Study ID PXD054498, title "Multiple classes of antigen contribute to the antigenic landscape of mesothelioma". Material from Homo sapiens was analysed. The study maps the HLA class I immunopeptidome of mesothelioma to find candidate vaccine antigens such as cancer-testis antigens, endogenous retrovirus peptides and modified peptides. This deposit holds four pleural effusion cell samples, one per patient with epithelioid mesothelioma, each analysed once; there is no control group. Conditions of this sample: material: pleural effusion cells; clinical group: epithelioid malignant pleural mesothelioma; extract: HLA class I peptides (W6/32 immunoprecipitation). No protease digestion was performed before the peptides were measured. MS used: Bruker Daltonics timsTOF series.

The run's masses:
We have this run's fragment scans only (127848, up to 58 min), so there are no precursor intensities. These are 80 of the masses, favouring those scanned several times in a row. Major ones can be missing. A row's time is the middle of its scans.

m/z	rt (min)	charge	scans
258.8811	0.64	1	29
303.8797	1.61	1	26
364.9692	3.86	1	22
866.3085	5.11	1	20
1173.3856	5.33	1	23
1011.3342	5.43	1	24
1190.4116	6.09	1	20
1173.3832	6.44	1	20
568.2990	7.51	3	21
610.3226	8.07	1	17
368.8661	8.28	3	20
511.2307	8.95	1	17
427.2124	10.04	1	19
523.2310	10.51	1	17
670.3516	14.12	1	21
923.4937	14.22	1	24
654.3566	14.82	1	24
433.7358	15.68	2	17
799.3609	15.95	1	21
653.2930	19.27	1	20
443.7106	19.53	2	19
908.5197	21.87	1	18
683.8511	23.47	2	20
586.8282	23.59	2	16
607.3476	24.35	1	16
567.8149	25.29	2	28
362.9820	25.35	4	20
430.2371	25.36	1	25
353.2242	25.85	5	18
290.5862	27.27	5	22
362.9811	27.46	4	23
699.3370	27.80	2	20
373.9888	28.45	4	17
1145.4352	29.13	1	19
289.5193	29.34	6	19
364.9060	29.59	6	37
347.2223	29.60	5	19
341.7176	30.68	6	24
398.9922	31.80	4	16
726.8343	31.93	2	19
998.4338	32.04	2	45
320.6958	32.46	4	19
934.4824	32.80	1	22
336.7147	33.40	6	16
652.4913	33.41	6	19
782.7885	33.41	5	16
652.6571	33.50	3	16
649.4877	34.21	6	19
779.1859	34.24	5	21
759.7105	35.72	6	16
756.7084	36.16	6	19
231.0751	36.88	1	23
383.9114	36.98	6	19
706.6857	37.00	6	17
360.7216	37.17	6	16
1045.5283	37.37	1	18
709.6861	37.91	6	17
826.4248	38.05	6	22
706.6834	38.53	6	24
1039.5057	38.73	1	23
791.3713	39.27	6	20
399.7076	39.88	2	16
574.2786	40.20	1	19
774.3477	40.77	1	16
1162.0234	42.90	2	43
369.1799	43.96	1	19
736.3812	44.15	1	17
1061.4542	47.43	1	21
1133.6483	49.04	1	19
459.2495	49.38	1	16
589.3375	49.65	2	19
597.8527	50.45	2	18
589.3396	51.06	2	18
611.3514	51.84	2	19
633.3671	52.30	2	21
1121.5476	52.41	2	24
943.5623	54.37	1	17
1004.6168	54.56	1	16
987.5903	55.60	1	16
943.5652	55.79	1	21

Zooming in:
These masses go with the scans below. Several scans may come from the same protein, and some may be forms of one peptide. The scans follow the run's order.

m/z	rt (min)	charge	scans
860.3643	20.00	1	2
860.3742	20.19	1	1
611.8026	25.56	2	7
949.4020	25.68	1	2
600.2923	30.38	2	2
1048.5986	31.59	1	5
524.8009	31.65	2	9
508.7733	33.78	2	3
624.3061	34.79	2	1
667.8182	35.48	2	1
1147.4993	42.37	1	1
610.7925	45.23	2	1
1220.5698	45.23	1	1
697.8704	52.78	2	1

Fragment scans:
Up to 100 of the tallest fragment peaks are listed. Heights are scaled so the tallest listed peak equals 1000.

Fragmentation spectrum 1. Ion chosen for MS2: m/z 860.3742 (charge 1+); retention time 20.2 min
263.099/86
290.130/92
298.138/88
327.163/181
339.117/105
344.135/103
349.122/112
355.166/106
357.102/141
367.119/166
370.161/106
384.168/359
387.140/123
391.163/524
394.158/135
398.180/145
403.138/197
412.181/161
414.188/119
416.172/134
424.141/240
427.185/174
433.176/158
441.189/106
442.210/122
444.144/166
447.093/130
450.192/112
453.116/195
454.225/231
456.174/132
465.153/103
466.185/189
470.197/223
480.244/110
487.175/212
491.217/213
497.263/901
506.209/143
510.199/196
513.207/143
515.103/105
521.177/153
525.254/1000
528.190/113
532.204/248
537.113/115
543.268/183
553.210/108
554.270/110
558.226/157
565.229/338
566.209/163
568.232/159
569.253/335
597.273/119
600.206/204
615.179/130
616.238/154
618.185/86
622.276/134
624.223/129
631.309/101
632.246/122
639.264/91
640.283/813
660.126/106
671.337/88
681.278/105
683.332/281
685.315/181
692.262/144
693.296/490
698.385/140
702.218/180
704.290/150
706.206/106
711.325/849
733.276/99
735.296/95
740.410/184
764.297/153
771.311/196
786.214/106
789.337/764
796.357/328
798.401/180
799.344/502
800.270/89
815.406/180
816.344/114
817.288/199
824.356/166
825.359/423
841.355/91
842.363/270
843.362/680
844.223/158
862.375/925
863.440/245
Hits: {"APEGGLDAM": 0.99}
Source protein: Integrin beta-2 (ITGB2, P05107)
Peaks accounted for:
525.25 → b6
497.26 → a6
711.33 → b8
640.28 → b7
789.34 → y8
843.36 → p-17
693.30 → b8-18
569.25 → internal-PEGGLD
683.33 → a8
842.36 → p-18
454.23 → internal-PEGGL
771.31 → y8-18
327.16 → a4
412.18 → b5
692.26 → y7
506.21 → y5
394.16 → b5-18
622.28 → b7-18
355.17 → b4
298.14 → b3

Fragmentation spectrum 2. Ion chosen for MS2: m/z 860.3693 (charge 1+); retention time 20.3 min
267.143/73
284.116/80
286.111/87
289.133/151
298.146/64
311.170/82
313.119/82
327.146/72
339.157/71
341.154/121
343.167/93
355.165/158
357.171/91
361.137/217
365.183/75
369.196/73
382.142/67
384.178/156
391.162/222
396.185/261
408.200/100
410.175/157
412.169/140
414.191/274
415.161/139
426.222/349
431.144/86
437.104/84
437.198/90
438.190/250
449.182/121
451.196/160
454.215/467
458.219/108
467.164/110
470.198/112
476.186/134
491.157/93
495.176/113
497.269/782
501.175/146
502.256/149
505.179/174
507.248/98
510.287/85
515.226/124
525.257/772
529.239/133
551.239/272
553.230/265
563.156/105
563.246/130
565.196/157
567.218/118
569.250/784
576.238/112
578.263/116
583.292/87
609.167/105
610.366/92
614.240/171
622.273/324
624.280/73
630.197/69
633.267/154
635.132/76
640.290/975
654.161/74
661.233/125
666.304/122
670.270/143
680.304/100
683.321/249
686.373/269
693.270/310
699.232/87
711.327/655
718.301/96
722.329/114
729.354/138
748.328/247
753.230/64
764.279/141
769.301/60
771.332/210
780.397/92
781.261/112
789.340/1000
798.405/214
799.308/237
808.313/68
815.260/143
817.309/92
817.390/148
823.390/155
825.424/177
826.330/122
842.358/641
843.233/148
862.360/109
Same precursor as scan 1 and at about the same time. Recurring here: that scan's b3, b4, b6, b7, b8 and y8.
Hits: {"APEGGLDAM": 0.99}
Source protein: Integrin beta-2 (ITGB2, P05107)
Peaks accounted for:
789.34 → y8
640.29 → b7
569.25 → internal-PEGGLD
497.27 → a6
525.26 → b6
711.33 → b8
842.36 → p-18
622.27 → b7-18
771.33 → y8-18
355.17 → b4
412.17 → b5
563.25 → y6
507.25 → b6-18
357.17 → internal-EGGL
298.15 → b3

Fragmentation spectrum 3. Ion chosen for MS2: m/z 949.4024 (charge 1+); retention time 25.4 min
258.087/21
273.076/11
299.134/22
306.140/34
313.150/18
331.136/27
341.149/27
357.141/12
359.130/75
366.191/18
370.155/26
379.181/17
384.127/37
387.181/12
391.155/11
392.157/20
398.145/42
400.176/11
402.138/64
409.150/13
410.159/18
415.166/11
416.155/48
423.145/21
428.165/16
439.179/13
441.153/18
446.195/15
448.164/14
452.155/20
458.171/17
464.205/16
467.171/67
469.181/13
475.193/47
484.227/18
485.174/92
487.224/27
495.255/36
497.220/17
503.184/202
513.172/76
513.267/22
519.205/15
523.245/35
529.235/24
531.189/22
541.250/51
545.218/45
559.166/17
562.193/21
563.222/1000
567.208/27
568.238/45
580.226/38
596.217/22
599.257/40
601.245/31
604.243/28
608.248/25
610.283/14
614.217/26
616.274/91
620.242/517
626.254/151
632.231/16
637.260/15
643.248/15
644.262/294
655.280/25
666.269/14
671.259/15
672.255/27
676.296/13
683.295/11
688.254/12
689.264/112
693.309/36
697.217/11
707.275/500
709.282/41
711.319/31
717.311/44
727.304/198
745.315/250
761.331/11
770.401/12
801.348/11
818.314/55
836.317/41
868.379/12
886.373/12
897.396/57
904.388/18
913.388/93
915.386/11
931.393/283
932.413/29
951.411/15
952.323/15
Hits: {"IESGPGCTW": 0.99}
Source protein: Integrin beta-2 (ITGB2, P05107)
Peaks accounted for:
563.22 → y5
620.24 → y6
707.28 → y7
644.26 → b7
931.39 → p-18
745.32 → b8
727.30 → b8-18
626.25 → b7-18
689.26 → y7-18
616.27 → a7
359.13 → internal-PGCT
818.31 → y8-18
541.25 → b6
545.22 → y5-18
717.31 → a8
836.32 → y8
523.25 → b6-18
306.14 → y2
299.13 → internal-SGPG
513.27 → a6
258.09 → internal-PGC
484.23 → b5
448.16 → y4-18
409.15 → y3
387.18 → b4

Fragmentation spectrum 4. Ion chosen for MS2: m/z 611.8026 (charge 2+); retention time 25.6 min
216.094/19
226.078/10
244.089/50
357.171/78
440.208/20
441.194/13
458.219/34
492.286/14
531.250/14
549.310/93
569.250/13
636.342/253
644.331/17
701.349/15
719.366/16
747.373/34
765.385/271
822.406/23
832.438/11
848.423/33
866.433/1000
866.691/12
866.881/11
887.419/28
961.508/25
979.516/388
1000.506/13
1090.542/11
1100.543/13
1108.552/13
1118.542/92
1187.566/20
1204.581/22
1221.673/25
Hits: {"NEITESGRIGF": 0.99}
Source protein: Integrin beta-2 (ITGB2, P05107)
Peaks accounted for:
866.43 → y8
979.52 → y9
765.39 → y7
636.34 → y6
549.31 → y5
357.17 → b3
244.09 → b2
747.37 → y7-18
458.22 → b4
848.42 → y8-18
887.42 → b8
961.51 → y9-18
440.21 → b4-18
216.09 → a2
492.29 → y4
1000.51 → b9
441.19 → b4-17
569.25 → b5-18
1108.55 → y10
1090.54 → y10-18
226.08 → b2-18

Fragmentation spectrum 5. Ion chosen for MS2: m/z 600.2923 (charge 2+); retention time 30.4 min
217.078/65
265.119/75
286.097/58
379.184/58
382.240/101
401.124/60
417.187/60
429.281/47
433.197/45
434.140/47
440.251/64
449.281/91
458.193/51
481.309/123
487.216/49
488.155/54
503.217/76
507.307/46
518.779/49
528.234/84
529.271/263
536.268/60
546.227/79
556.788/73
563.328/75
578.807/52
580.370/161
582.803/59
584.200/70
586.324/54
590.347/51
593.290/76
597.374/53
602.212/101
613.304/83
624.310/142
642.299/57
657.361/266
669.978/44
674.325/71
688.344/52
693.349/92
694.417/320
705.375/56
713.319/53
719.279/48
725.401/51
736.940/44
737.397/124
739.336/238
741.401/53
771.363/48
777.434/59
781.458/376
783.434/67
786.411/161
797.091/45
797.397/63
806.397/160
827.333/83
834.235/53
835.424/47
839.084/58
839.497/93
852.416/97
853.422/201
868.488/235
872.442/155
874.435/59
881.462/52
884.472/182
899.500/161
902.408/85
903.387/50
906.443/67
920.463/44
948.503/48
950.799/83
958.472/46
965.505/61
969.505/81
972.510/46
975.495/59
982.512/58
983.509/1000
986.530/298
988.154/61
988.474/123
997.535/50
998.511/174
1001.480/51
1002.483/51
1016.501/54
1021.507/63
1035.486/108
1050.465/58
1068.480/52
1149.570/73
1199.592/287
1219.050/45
Hits: {"SEDSSNVVHLI": 0.99}
Source protein: Integrin beta-2 (ITGB2, P05107)
Peaks accounted for:
983.51 → y9
781.46 → y7
694.42 → y6
1199.59 → p
868.49 → y8
580.37 → y5
481.31 → y4
602.21 → b6-18
382.24 → y3
449.28 → internal-VVHL
556.79 → y10^2
217.08 → b2
965.51 → y9-18
401.12 → b4-18
1050.47 → b10-18
488.16 → b5-18
1068.48 → b10
719.28 → b7

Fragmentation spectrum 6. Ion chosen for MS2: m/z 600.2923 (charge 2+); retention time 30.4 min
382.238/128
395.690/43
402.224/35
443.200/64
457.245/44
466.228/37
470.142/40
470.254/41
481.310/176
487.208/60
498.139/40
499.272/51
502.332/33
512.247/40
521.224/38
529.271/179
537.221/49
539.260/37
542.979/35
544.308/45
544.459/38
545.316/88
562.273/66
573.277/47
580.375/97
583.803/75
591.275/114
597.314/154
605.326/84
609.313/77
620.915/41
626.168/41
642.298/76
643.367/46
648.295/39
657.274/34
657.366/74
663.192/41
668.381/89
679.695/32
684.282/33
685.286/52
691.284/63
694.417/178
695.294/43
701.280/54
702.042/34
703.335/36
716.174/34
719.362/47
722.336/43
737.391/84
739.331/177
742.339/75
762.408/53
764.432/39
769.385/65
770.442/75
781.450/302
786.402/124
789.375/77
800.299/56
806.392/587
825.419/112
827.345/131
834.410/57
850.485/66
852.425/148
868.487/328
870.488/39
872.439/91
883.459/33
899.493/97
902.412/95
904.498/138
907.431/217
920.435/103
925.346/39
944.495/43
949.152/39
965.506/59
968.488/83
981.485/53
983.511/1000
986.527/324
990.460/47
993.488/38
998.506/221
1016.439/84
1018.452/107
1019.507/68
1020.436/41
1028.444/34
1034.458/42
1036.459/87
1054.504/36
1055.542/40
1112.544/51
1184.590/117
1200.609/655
Same precursor as scan 5 and at about the same time. Recurring here: that scan's y3, y4, y5, y6, y7, y8 and y9.
Hits: {"SEDSSNVVHLI": 0.99}
Source protein: Integrin beta-2 (ITGB2, P05107)
Peaks accounted for:
983.51 → y9
868.49 → y8
781.45 → y7
694.42 → y6
481.31 → y4
382.24 → y3
580.38 → y5
850.49 → y8-18
965.51 → y9-18
701.28 → b7-18
1112.54 → y10
764.43 → y7-17
Probably co-isolated: GTKGLSVNDFY, 2+, precursor 600.79. Ions: b6 544.31, b7 643.37, y5 657.27, b9 872.44, b10 1019.51

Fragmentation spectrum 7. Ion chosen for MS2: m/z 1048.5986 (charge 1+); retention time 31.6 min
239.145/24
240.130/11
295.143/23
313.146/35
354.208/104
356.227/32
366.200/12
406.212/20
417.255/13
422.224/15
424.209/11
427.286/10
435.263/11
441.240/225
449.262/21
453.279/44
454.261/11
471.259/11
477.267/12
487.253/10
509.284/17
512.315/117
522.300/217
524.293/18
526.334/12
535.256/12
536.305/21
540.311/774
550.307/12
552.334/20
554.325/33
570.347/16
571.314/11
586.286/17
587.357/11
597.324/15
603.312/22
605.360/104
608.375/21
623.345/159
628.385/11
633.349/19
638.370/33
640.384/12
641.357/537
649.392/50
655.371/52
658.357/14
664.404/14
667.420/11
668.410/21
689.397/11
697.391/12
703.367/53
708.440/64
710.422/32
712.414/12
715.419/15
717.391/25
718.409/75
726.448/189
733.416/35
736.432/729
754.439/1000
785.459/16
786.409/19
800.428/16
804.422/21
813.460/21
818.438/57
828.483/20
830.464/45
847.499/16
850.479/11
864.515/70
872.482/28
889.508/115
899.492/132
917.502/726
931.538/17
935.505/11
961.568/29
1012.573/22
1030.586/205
Hits: {"SPQKVTLYL": 0.99}
Source protein: Integrin beta-2 (ITGB2, P05107)
Peaks accounted for:
754.44 → b7
540.31 → b5
917.50 → b8
641.36 → b6
441.24 → b4
522.30 → b5-18
1030.59 → p-18
726.45 → a7
623.35 → b6-18
899.49 → b8-18
512.32 → a5
889.51 → a8
354.21 → internal-PQK
864.52 → y7
453.28 → internal-PQKV
313.15 → b3
554.33 → internal-PQKVT
356.23 → internal-QKV
961.57 → y8
608.38 → y5
509.28 → y4
847.50 → y7-17
477.27 → internal-VTLY
424.21 → b4-17

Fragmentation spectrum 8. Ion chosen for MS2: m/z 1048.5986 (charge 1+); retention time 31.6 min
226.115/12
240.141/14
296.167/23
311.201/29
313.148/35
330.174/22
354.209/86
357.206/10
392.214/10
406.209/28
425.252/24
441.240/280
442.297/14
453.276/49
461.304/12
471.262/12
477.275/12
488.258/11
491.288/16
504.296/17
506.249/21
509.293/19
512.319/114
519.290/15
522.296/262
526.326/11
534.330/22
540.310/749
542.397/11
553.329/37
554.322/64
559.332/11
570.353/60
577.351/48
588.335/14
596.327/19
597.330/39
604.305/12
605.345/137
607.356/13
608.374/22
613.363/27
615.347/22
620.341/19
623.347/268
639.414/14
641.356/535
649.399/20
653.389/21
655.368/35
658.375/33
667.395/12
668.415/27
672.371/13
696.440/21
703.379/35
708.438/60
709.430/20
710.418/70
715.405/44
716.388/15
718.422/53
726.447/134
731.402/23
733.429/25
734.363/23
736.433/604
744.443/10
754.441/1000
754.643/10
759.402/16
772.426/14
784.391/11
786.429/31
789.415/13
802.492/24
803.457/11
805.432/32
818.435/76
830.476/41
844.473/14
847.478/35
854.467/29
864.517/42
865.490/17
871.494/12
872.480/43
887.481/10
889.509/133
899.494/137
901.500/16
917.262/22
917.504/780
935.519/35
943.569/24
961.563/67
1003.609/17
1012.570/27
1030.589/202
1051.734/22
The same precursor as scan 7 and at about the same time. Shared peaks include scan 7's b4, b5, b6, b7, b8, y4, y7 and y8.
Hits: {"SPQKVTLYL": 0.99}
Source protein: Integrin beta-2 (ITGB2, P05107)
Peaks accounted for:
754.44 → b7
917.50 → b8
540.31 → b5
641.36 → b6
441.24 → b4
623.35 → b6-18
522.30 → b5-18
1030.59 → p-18
899.49 → b8-18
726.45 → a7
889.51 → a8
512.32 → a5
354.21 → internal-PQK
961.56 → y8
554.32 → internal-PQKVT
453.28 → internal-PQKV
864.52 → y7
847.48 → y7-17
313.15 → b3
613.36 → a6
509.29 → y4
491.29 → y4-18
442.30 → internal-KVTL
226.12 → internal-PQ

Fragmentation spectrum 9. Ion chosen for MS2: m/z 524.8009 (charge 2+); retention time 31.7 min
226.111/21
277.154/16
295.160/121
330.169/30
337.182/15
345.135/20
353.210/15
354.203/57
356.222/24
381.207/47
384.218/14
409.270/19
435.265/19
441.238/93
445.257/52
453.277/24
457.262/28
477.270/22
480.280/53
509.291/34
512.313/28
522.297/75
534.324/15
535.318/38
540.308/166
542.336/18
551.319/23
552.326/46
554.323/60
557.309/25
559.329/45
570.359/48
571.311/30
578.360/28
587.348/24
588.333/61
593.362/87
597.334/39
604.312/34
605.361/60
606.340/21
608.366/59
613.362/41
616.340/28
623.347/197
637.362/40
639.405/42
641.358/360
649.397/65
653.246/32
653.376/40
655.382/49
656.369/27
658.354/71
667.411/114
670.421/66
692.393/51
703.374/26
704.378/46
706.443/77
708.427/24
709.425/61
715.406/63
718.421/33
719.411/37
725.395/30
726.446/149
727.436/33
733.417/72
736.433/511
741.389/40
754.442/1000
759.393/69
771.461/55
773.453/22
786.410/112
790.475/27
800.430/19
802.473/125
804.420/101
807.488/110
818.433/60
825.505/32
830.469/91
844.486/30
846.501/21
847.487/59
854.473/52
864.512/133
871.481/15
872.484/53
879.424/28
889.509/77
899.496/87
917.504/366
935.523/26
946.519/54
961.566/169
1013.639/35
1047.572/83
Same neutral mass as scan 7, at another charge and at about the same time. The peaks in common include scan 7's b5, b6, b7, b8, y4, y5, y7 and y8.
Hits: {"SPQKVTLYL": 0.99}
Source protein: Integrin beta-2 (ITGB2, P05107)
Peaks accounted for:
754.44 → b7
917.50 → b8
641.36 → b6
623.35 → b6-18
961.57 → y8
540.31 → b5
726.45 → a7
864.51 → y7
295.16 → y2
667.41 → internal-PQKVTL
441.24 → b4
899.50 → b8-18
889.51 → a8
522.30 → b5-18
554.32 → internal-PQKVT
608.37 → y5
847.49 → y7-17
613.36 → a6
509.29 → y4
512.31 → a5
356.22 → internal-QKV
453.28 → internal-PQKV
477.27 → internal-VTLY
846.50 → y7-18
277.15 → y2-18
Probably co-isolated: NETLIVSKF, 2+, precursor 525.79. Ions: b3 345.14, y3 381.21, y4 480.28, b5 571.31, y5 593.36, y6 706.44, y7 807.49

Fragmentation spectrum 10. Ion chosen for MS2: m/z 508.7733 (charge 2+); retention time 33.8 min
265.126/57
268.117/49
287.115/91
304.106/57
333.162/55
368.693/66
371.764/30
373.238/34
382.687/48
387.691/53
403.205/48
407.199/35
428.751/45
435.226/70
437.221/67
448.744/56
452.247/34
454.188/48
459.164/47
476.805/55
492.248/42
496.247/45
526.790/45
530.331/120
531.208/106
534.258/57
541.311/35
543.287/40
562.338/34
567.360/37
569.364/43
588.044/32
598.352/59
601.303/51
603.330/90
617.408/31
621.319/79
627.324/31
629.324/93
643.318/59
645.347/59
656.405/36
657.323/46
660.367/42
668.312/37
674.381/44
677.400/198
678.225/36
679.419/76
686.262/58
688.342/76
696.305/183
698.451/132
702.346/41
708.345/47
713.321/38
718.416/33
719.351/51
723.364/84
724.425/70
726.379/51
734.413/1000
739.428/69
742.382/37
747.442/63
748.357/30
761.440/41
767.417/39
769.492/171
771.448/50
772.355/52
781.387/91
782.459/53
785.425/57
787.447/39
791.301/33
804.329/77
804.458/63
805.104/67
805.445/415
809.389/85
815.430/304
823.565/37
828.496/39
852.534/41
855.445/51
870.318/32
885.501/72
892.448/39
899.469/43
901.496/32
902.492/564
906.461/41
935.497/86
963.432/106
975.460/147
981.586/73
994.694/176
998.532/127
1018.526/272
Hits: {"NPAGFRELL": 0.95}
Source protein: Interferon regulatory factor 5 (IRF5, Q13568)
Peaks accounted for:
734.41 → y6
902.49 → y8
805.45 → y7
677.40 → y5
530.33 → y4
885.50 → y8-17
643.32 → b6
265.13 → b3-18
772.36 → b7
660.37 → y5-17
787.45 → y7-18

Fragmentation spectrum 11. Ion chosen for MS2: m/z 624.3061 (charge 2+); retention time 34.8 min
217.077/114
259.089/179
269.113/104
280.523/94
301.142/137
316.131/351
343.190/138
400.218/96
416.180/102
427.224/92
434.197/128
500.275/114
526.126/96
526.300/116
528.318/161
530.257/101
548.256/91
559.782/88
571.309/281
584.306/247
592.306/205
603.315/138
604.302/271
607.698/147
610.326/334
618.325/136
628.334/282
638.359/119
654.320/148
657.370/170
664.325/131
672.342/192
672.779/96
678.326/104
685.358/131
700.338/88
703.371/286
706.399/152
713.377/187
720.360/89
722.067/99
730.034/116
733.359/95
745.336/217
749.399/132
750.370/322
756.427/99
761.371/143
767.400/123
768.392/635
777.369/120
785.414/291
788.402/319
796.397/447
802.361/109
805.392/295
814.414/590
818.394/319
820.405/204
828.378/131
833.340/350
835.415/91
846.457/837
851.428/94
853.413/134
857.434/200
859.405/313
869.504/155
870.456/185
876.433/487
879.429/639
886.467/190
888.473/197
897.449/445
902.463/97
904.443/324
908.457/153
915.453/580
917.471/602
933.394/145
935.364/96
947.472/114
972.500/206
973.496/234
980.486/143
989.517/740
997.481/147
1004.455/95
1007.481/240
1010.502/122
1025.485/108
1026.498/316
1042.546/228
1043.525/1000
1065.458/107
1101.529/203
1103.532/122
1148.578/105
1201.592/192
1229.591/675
Hits: {"EELAKGWTQW": 0.99}
Source protein: Extended synaptotagmin-2 (ESYT2, A0FGR8)
Peaks accounted for:
1043.53 → b9
989.52 → y8
814.41 → b7
915.45 → b8
876.43 → y7
796.40 → b7-18
897.45 → b8-18
316.13 → y2-17
610.33 → b6-18
1026.50 → b9-17
859.41 → y7-17
805.39 → y6
628.33 → b6
571.31 → b5
973.50 → y8-17 iso1
972.50 → y8-17
1101.53 → y9-17
259.09 → b2
434.20 → y3
1025.49 → b9-18
416.18 → y3-18
559.78 → y9^2

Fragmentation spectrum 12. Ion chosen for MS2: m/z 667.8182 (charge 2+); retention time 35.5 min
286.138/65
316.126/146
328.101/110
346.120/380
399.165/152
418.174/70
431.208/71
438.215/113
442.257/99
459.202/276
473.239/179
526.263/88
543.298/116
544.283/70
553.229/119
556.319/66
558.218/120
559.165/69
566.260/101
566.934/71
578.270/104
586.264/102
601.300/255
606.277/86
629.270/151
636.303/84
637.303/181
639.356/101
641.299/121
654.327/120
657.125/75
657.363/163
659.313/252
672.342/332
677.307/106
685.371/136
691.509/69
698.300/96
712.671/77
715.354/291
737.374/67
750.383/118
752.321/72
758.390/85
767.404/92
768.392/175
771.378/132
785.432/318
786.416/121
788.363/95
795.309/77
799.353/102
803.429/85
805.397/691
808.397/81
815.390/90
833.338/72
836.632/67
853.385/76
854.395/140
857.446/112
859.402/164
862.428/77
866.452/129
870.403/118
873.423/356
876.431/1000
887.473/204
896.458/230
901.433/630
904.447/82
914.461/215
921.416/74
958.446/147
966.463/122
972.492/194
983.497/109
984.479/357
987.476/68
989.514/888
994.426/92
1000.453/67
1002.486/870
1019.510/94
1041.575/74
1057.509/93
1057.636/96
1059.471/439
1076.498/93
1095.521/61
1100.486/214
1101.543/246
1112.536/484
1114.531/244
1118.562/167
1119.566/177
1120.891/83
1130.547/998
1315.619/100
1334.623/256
Against scan 11, this peptide measures about 87.02 Da heavier. The peaks in common include that scan's y6, y7 and y8. Moved by the same mass: scan 11's b2 to 346.12 (b3 here), b6 to 715.35 (b7 here), b7 to 901.43 (b8 here), b8 to 1002.49 (b9 here), b9 to 1130.55 (b10 here).
Hits: {"SEELAKGWTQW": 0.99}
Source protein: Extended synaptotagmin-2 (ESYT2, A0FGR8)
Peaks accounted for:
876.43 → y7
1130.55 → b10
989.51 → y8
1002.49 → b9
805.40 → y6
901.43 → b8
1112.54 → b10-18
346.12 → b3
984.48 → b9-18
715.35 → b7
459.20 → b4
1334.62 → p
659.31 → p-17^2
1101.54 → y9-17
972.49 → y8-17
1119.57 → y9 iso1
1118.56 → y9
859.40 → y7-17
316.13 → y2-17
641.30 → b6-17
328.10 → b3-18
677.31 → y5
442.26 → internal-ELAK
788.36 → y6-17
431.21 → a4

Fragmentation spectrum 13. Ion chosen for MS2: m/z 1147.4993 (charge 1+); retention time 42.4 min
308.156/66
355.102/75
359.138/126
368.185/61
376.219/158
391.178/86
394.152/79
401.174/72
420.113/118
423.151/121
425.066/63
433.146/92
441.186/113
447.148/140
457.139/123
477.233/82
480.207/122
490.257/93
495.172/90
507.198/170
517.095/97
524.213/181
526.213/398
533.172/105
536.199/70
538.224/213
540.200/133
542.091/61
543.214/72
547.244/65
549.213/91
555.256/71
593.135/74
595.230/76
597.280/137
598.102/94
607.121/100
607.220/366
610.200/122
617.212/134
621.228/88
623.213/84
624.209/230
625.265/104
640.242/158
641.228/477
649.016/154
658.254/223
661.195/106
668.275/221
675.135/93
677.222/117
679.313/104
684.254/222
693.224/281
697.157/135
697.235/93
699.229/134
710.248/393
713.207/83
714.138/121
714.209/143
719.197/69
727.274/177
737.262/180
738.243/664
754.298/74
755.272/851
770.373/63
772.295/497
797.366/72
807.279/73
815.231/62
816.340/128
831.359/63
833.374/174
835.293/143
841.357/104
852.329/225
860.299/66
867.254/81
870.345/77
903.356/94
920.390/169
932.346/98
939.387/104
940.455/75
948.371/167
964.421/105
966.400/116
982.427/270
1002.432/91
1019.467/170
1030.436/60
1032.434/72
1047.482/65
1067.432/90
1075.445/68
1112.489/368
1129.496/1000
Hits: {"QWNNDNPLF": 0.99}
Source protein: Integrin beta-2 (ITGB2, P05107)
Peaks accounted for:
1129.50 → p-18
755.27 → b6-17
772.30 → b6
641.23 → b5-17
982.43 → b8
852.33 → b7-17
658.25 → b5
833.37 → y7
1019.47 → y8
640.24 → b5-18
376.22 → y3
816.34 → y7-17
964.42 → b8-18
490.26 → y4
1002.43 → y8-17
754.30 → b6-18
543.21 → b4

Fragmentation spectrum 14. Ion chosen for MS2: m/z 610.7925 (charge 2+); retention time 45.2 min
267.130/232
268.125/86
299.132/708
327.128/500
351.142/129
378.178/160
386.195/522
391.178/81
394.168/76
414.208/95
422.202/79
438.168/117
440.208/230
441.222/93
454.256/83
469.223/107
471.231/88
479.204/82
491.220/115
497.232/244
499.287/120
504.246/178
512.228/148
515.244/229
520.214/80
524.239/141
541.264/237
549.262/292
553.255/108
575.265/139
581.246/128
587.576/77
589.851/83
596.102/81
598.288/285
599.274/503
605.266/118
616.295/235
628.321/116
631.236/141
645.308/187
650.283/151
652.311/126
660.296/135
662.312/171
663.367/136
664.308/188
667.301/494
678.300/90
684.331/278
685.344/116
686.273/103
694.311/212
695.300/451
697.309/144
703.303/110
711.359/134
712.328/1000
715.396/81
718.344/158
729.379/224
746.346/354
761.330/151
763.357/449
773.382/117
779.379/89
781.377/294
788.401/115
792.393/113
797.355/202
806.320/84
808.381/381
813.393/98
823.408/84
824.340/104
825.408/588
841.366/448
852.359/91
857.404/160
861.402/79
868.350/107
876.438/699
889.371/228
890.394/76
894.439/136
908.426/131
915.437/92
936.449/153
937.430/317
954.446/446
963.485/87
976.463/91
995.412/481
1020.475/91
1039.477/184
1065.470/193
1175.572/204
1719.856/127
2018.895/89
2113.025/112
Hits: {"YYITGNLETF": 0.99}
Source protein: Protein sel-1 homolog 3 (SEL1L3, Q68CR1)
Peaks accounted for:
712.33 → b6
299.13 → a2
876.44 → y8-18
825.41 → b7
386.20 → internal-ITGN
327.13 → b2
695.30 → b6-17
763.36 → y7-18
954.45 → b8
808.38 → b7-17
937.43 → b8-17
781.38 → y7
598.29 → b5
684.33 → a6
541.26 → b4
267.13 → y2
440.21 → b3
694.31 → b6-18
1039.48 → y9-18
662.31 → y6-18
378.18 → y3-18
936.45 → b8-18
894.44 → y8
605.27 → y5-18
685.34 → a6 iso1
422.20 → b3-18

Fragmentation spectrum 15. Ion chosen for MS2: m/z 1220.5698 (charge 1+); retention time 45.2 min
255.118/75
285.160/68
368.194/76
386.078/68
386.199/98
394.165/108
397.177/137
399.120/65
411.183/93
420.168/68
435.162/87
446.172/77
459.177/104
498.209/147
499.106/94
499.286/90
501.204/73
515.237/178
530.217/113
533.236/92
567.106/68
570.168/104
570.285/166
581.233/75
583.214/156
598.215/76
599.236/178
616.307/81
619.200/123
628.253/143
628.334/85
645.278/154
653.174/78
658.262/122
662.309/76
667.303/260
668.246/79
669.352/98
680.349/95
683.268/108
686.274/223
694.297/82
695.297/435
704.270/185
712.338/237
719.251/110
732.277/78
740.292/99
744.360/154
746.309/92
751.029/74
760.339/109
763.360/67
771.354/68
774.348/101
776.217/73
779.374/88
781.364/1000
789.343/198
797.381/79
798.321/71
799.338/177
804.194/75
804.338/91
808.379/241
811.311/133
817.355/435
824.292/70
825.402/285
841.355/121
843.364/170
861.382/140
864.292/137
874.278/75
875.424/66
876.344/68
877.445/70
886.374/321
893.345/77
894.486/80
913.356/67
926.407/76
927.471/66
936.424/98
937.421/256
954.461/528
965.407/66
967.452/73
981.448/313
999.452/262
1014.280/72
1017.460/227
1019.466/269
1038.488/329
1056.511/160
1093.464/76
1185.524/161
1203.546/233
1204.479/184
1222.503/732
The same neutral mass as scan 14, in a different charge state and at about the same time. The peaks in common include scan 14's b6, b7, b8 and y7.
Hits: {"YYITGNLETF": 0.99}
Source protein: Protein sel-1 homolog 3 (SEL1L3, Q68CR1)
Peaks accounted for:
781.36 → y7
954.46 → b8
695.30 → b6-17
1038.49 → b9-17
825.40 → b7
937.42 → b8-17
808.38 → b7-17
712.34 → b6
1203.55 → p-17
936.42 → b8-18
680.35 → y6
694.30 → b6-18
894.49 → y8
662.31 → y6-18
877.45 → y8-17
285.16 → internal-GNL
763.36 → y7-18

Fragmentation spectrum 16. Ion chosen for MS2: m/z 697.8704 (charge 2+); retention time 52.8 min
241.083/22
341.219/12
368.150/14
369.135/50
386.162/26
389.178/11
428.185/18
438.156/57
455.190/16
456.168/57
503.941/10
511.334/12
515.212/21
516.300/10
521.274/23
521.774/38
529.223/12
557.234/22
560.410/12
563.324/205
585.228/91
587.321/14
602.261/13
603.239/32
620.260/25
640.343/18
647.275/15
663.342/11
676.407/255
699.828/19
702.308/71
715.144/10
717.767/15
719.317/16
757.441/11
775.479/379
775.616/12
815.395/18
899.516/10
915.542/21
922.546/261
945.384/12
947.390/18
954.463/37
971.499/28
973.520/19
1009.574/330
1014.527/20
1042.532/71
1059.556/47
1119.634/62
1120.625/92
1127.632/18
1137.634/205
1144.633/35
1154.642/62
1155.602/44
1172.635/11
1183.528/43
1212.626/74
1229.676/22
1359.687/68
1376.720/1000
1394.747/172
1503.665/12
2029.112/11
Hits: {"QEQSFVIRALGF": 0.99}
Source protein: Integrin beta-2 (ITGB2, P05107)
Peaks accounted for:
775.48 → y7
1009.57 → y9
922.55 → y8
676.41 → y6
1137.63 → y10
563.32 → y5
1394.75 → p
1120.63 → y10-17
1212.63 → b11-17
1042.53 → b9-17
702.31 → b6-17
1154.64 → b10-18
1119.63 → y10-18
456.17 → b4-17
369.14 → b3-17
1059.56 → b9
1155.60 → b10-17
521.77 → b9-17^2
1144.63 → a10
603.24 → b5-17
971.50 → b8-17
386.16 → b3
620.26 → b5
521.27 → b9-18^2
241.08 → b2-17
1229.68 → b11
815.40 → b7-17
455.19 → b4-18
719.32 → b6
368.15 → b3-18
602.26 → b5-18
1172.64 → b10

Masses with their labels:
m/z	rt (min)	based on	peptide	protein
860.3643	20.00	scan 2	APEGGLDAM	ITGB2
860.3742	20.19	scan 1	APEGGLDAM	ITGB2
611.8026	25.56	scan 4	NEITESGRIGF	ITGB2
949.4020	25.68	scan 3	IESGPGCTW	ITGB2
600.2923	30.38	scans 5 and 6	SEDSSNVVHLI	ITGB2
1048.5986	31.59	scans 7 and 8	SPQKVTLYL	ITGB2
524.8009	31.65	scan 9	SPQKVTLYL	ITGB2
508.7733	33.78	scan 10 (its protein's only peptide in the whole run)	NPAGFRELL	IRF5 (rests on one peptide)
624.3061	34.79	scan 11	EELAKGWTQW	ESYT2
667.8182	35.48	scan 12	SEELAKGWTQW	ESYT2
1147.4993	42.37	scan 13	QWNNDNPLF	ITGB2
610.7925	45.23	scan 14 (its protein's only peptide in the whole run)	YYITGNLETF	SEL1L3 (rests on one peptide)
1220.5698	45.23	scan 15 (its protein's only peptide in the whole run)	YYITGNLETF	SEL1L3 (rests on one peptide)
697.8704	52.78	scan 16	QEQSFVIRALGF	ITGB2

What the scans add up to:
- Scans 1, 2, 3, 4, 5, 6, 7, 8, 9, 13 and 16: 7 peptides of Integrin beta-2 (ITGB2, P05107). These scans cover residues 37-45, 99-107, 158-168, 232-240, 346-356, 422-433 and 746-754 of its 769 residues.
- Scans 11 and 12: 2 peptides of Extended synaptotagmin-2 (ESYT2, A0FGR8). These scans cover residues 897-907 of its 921 residues.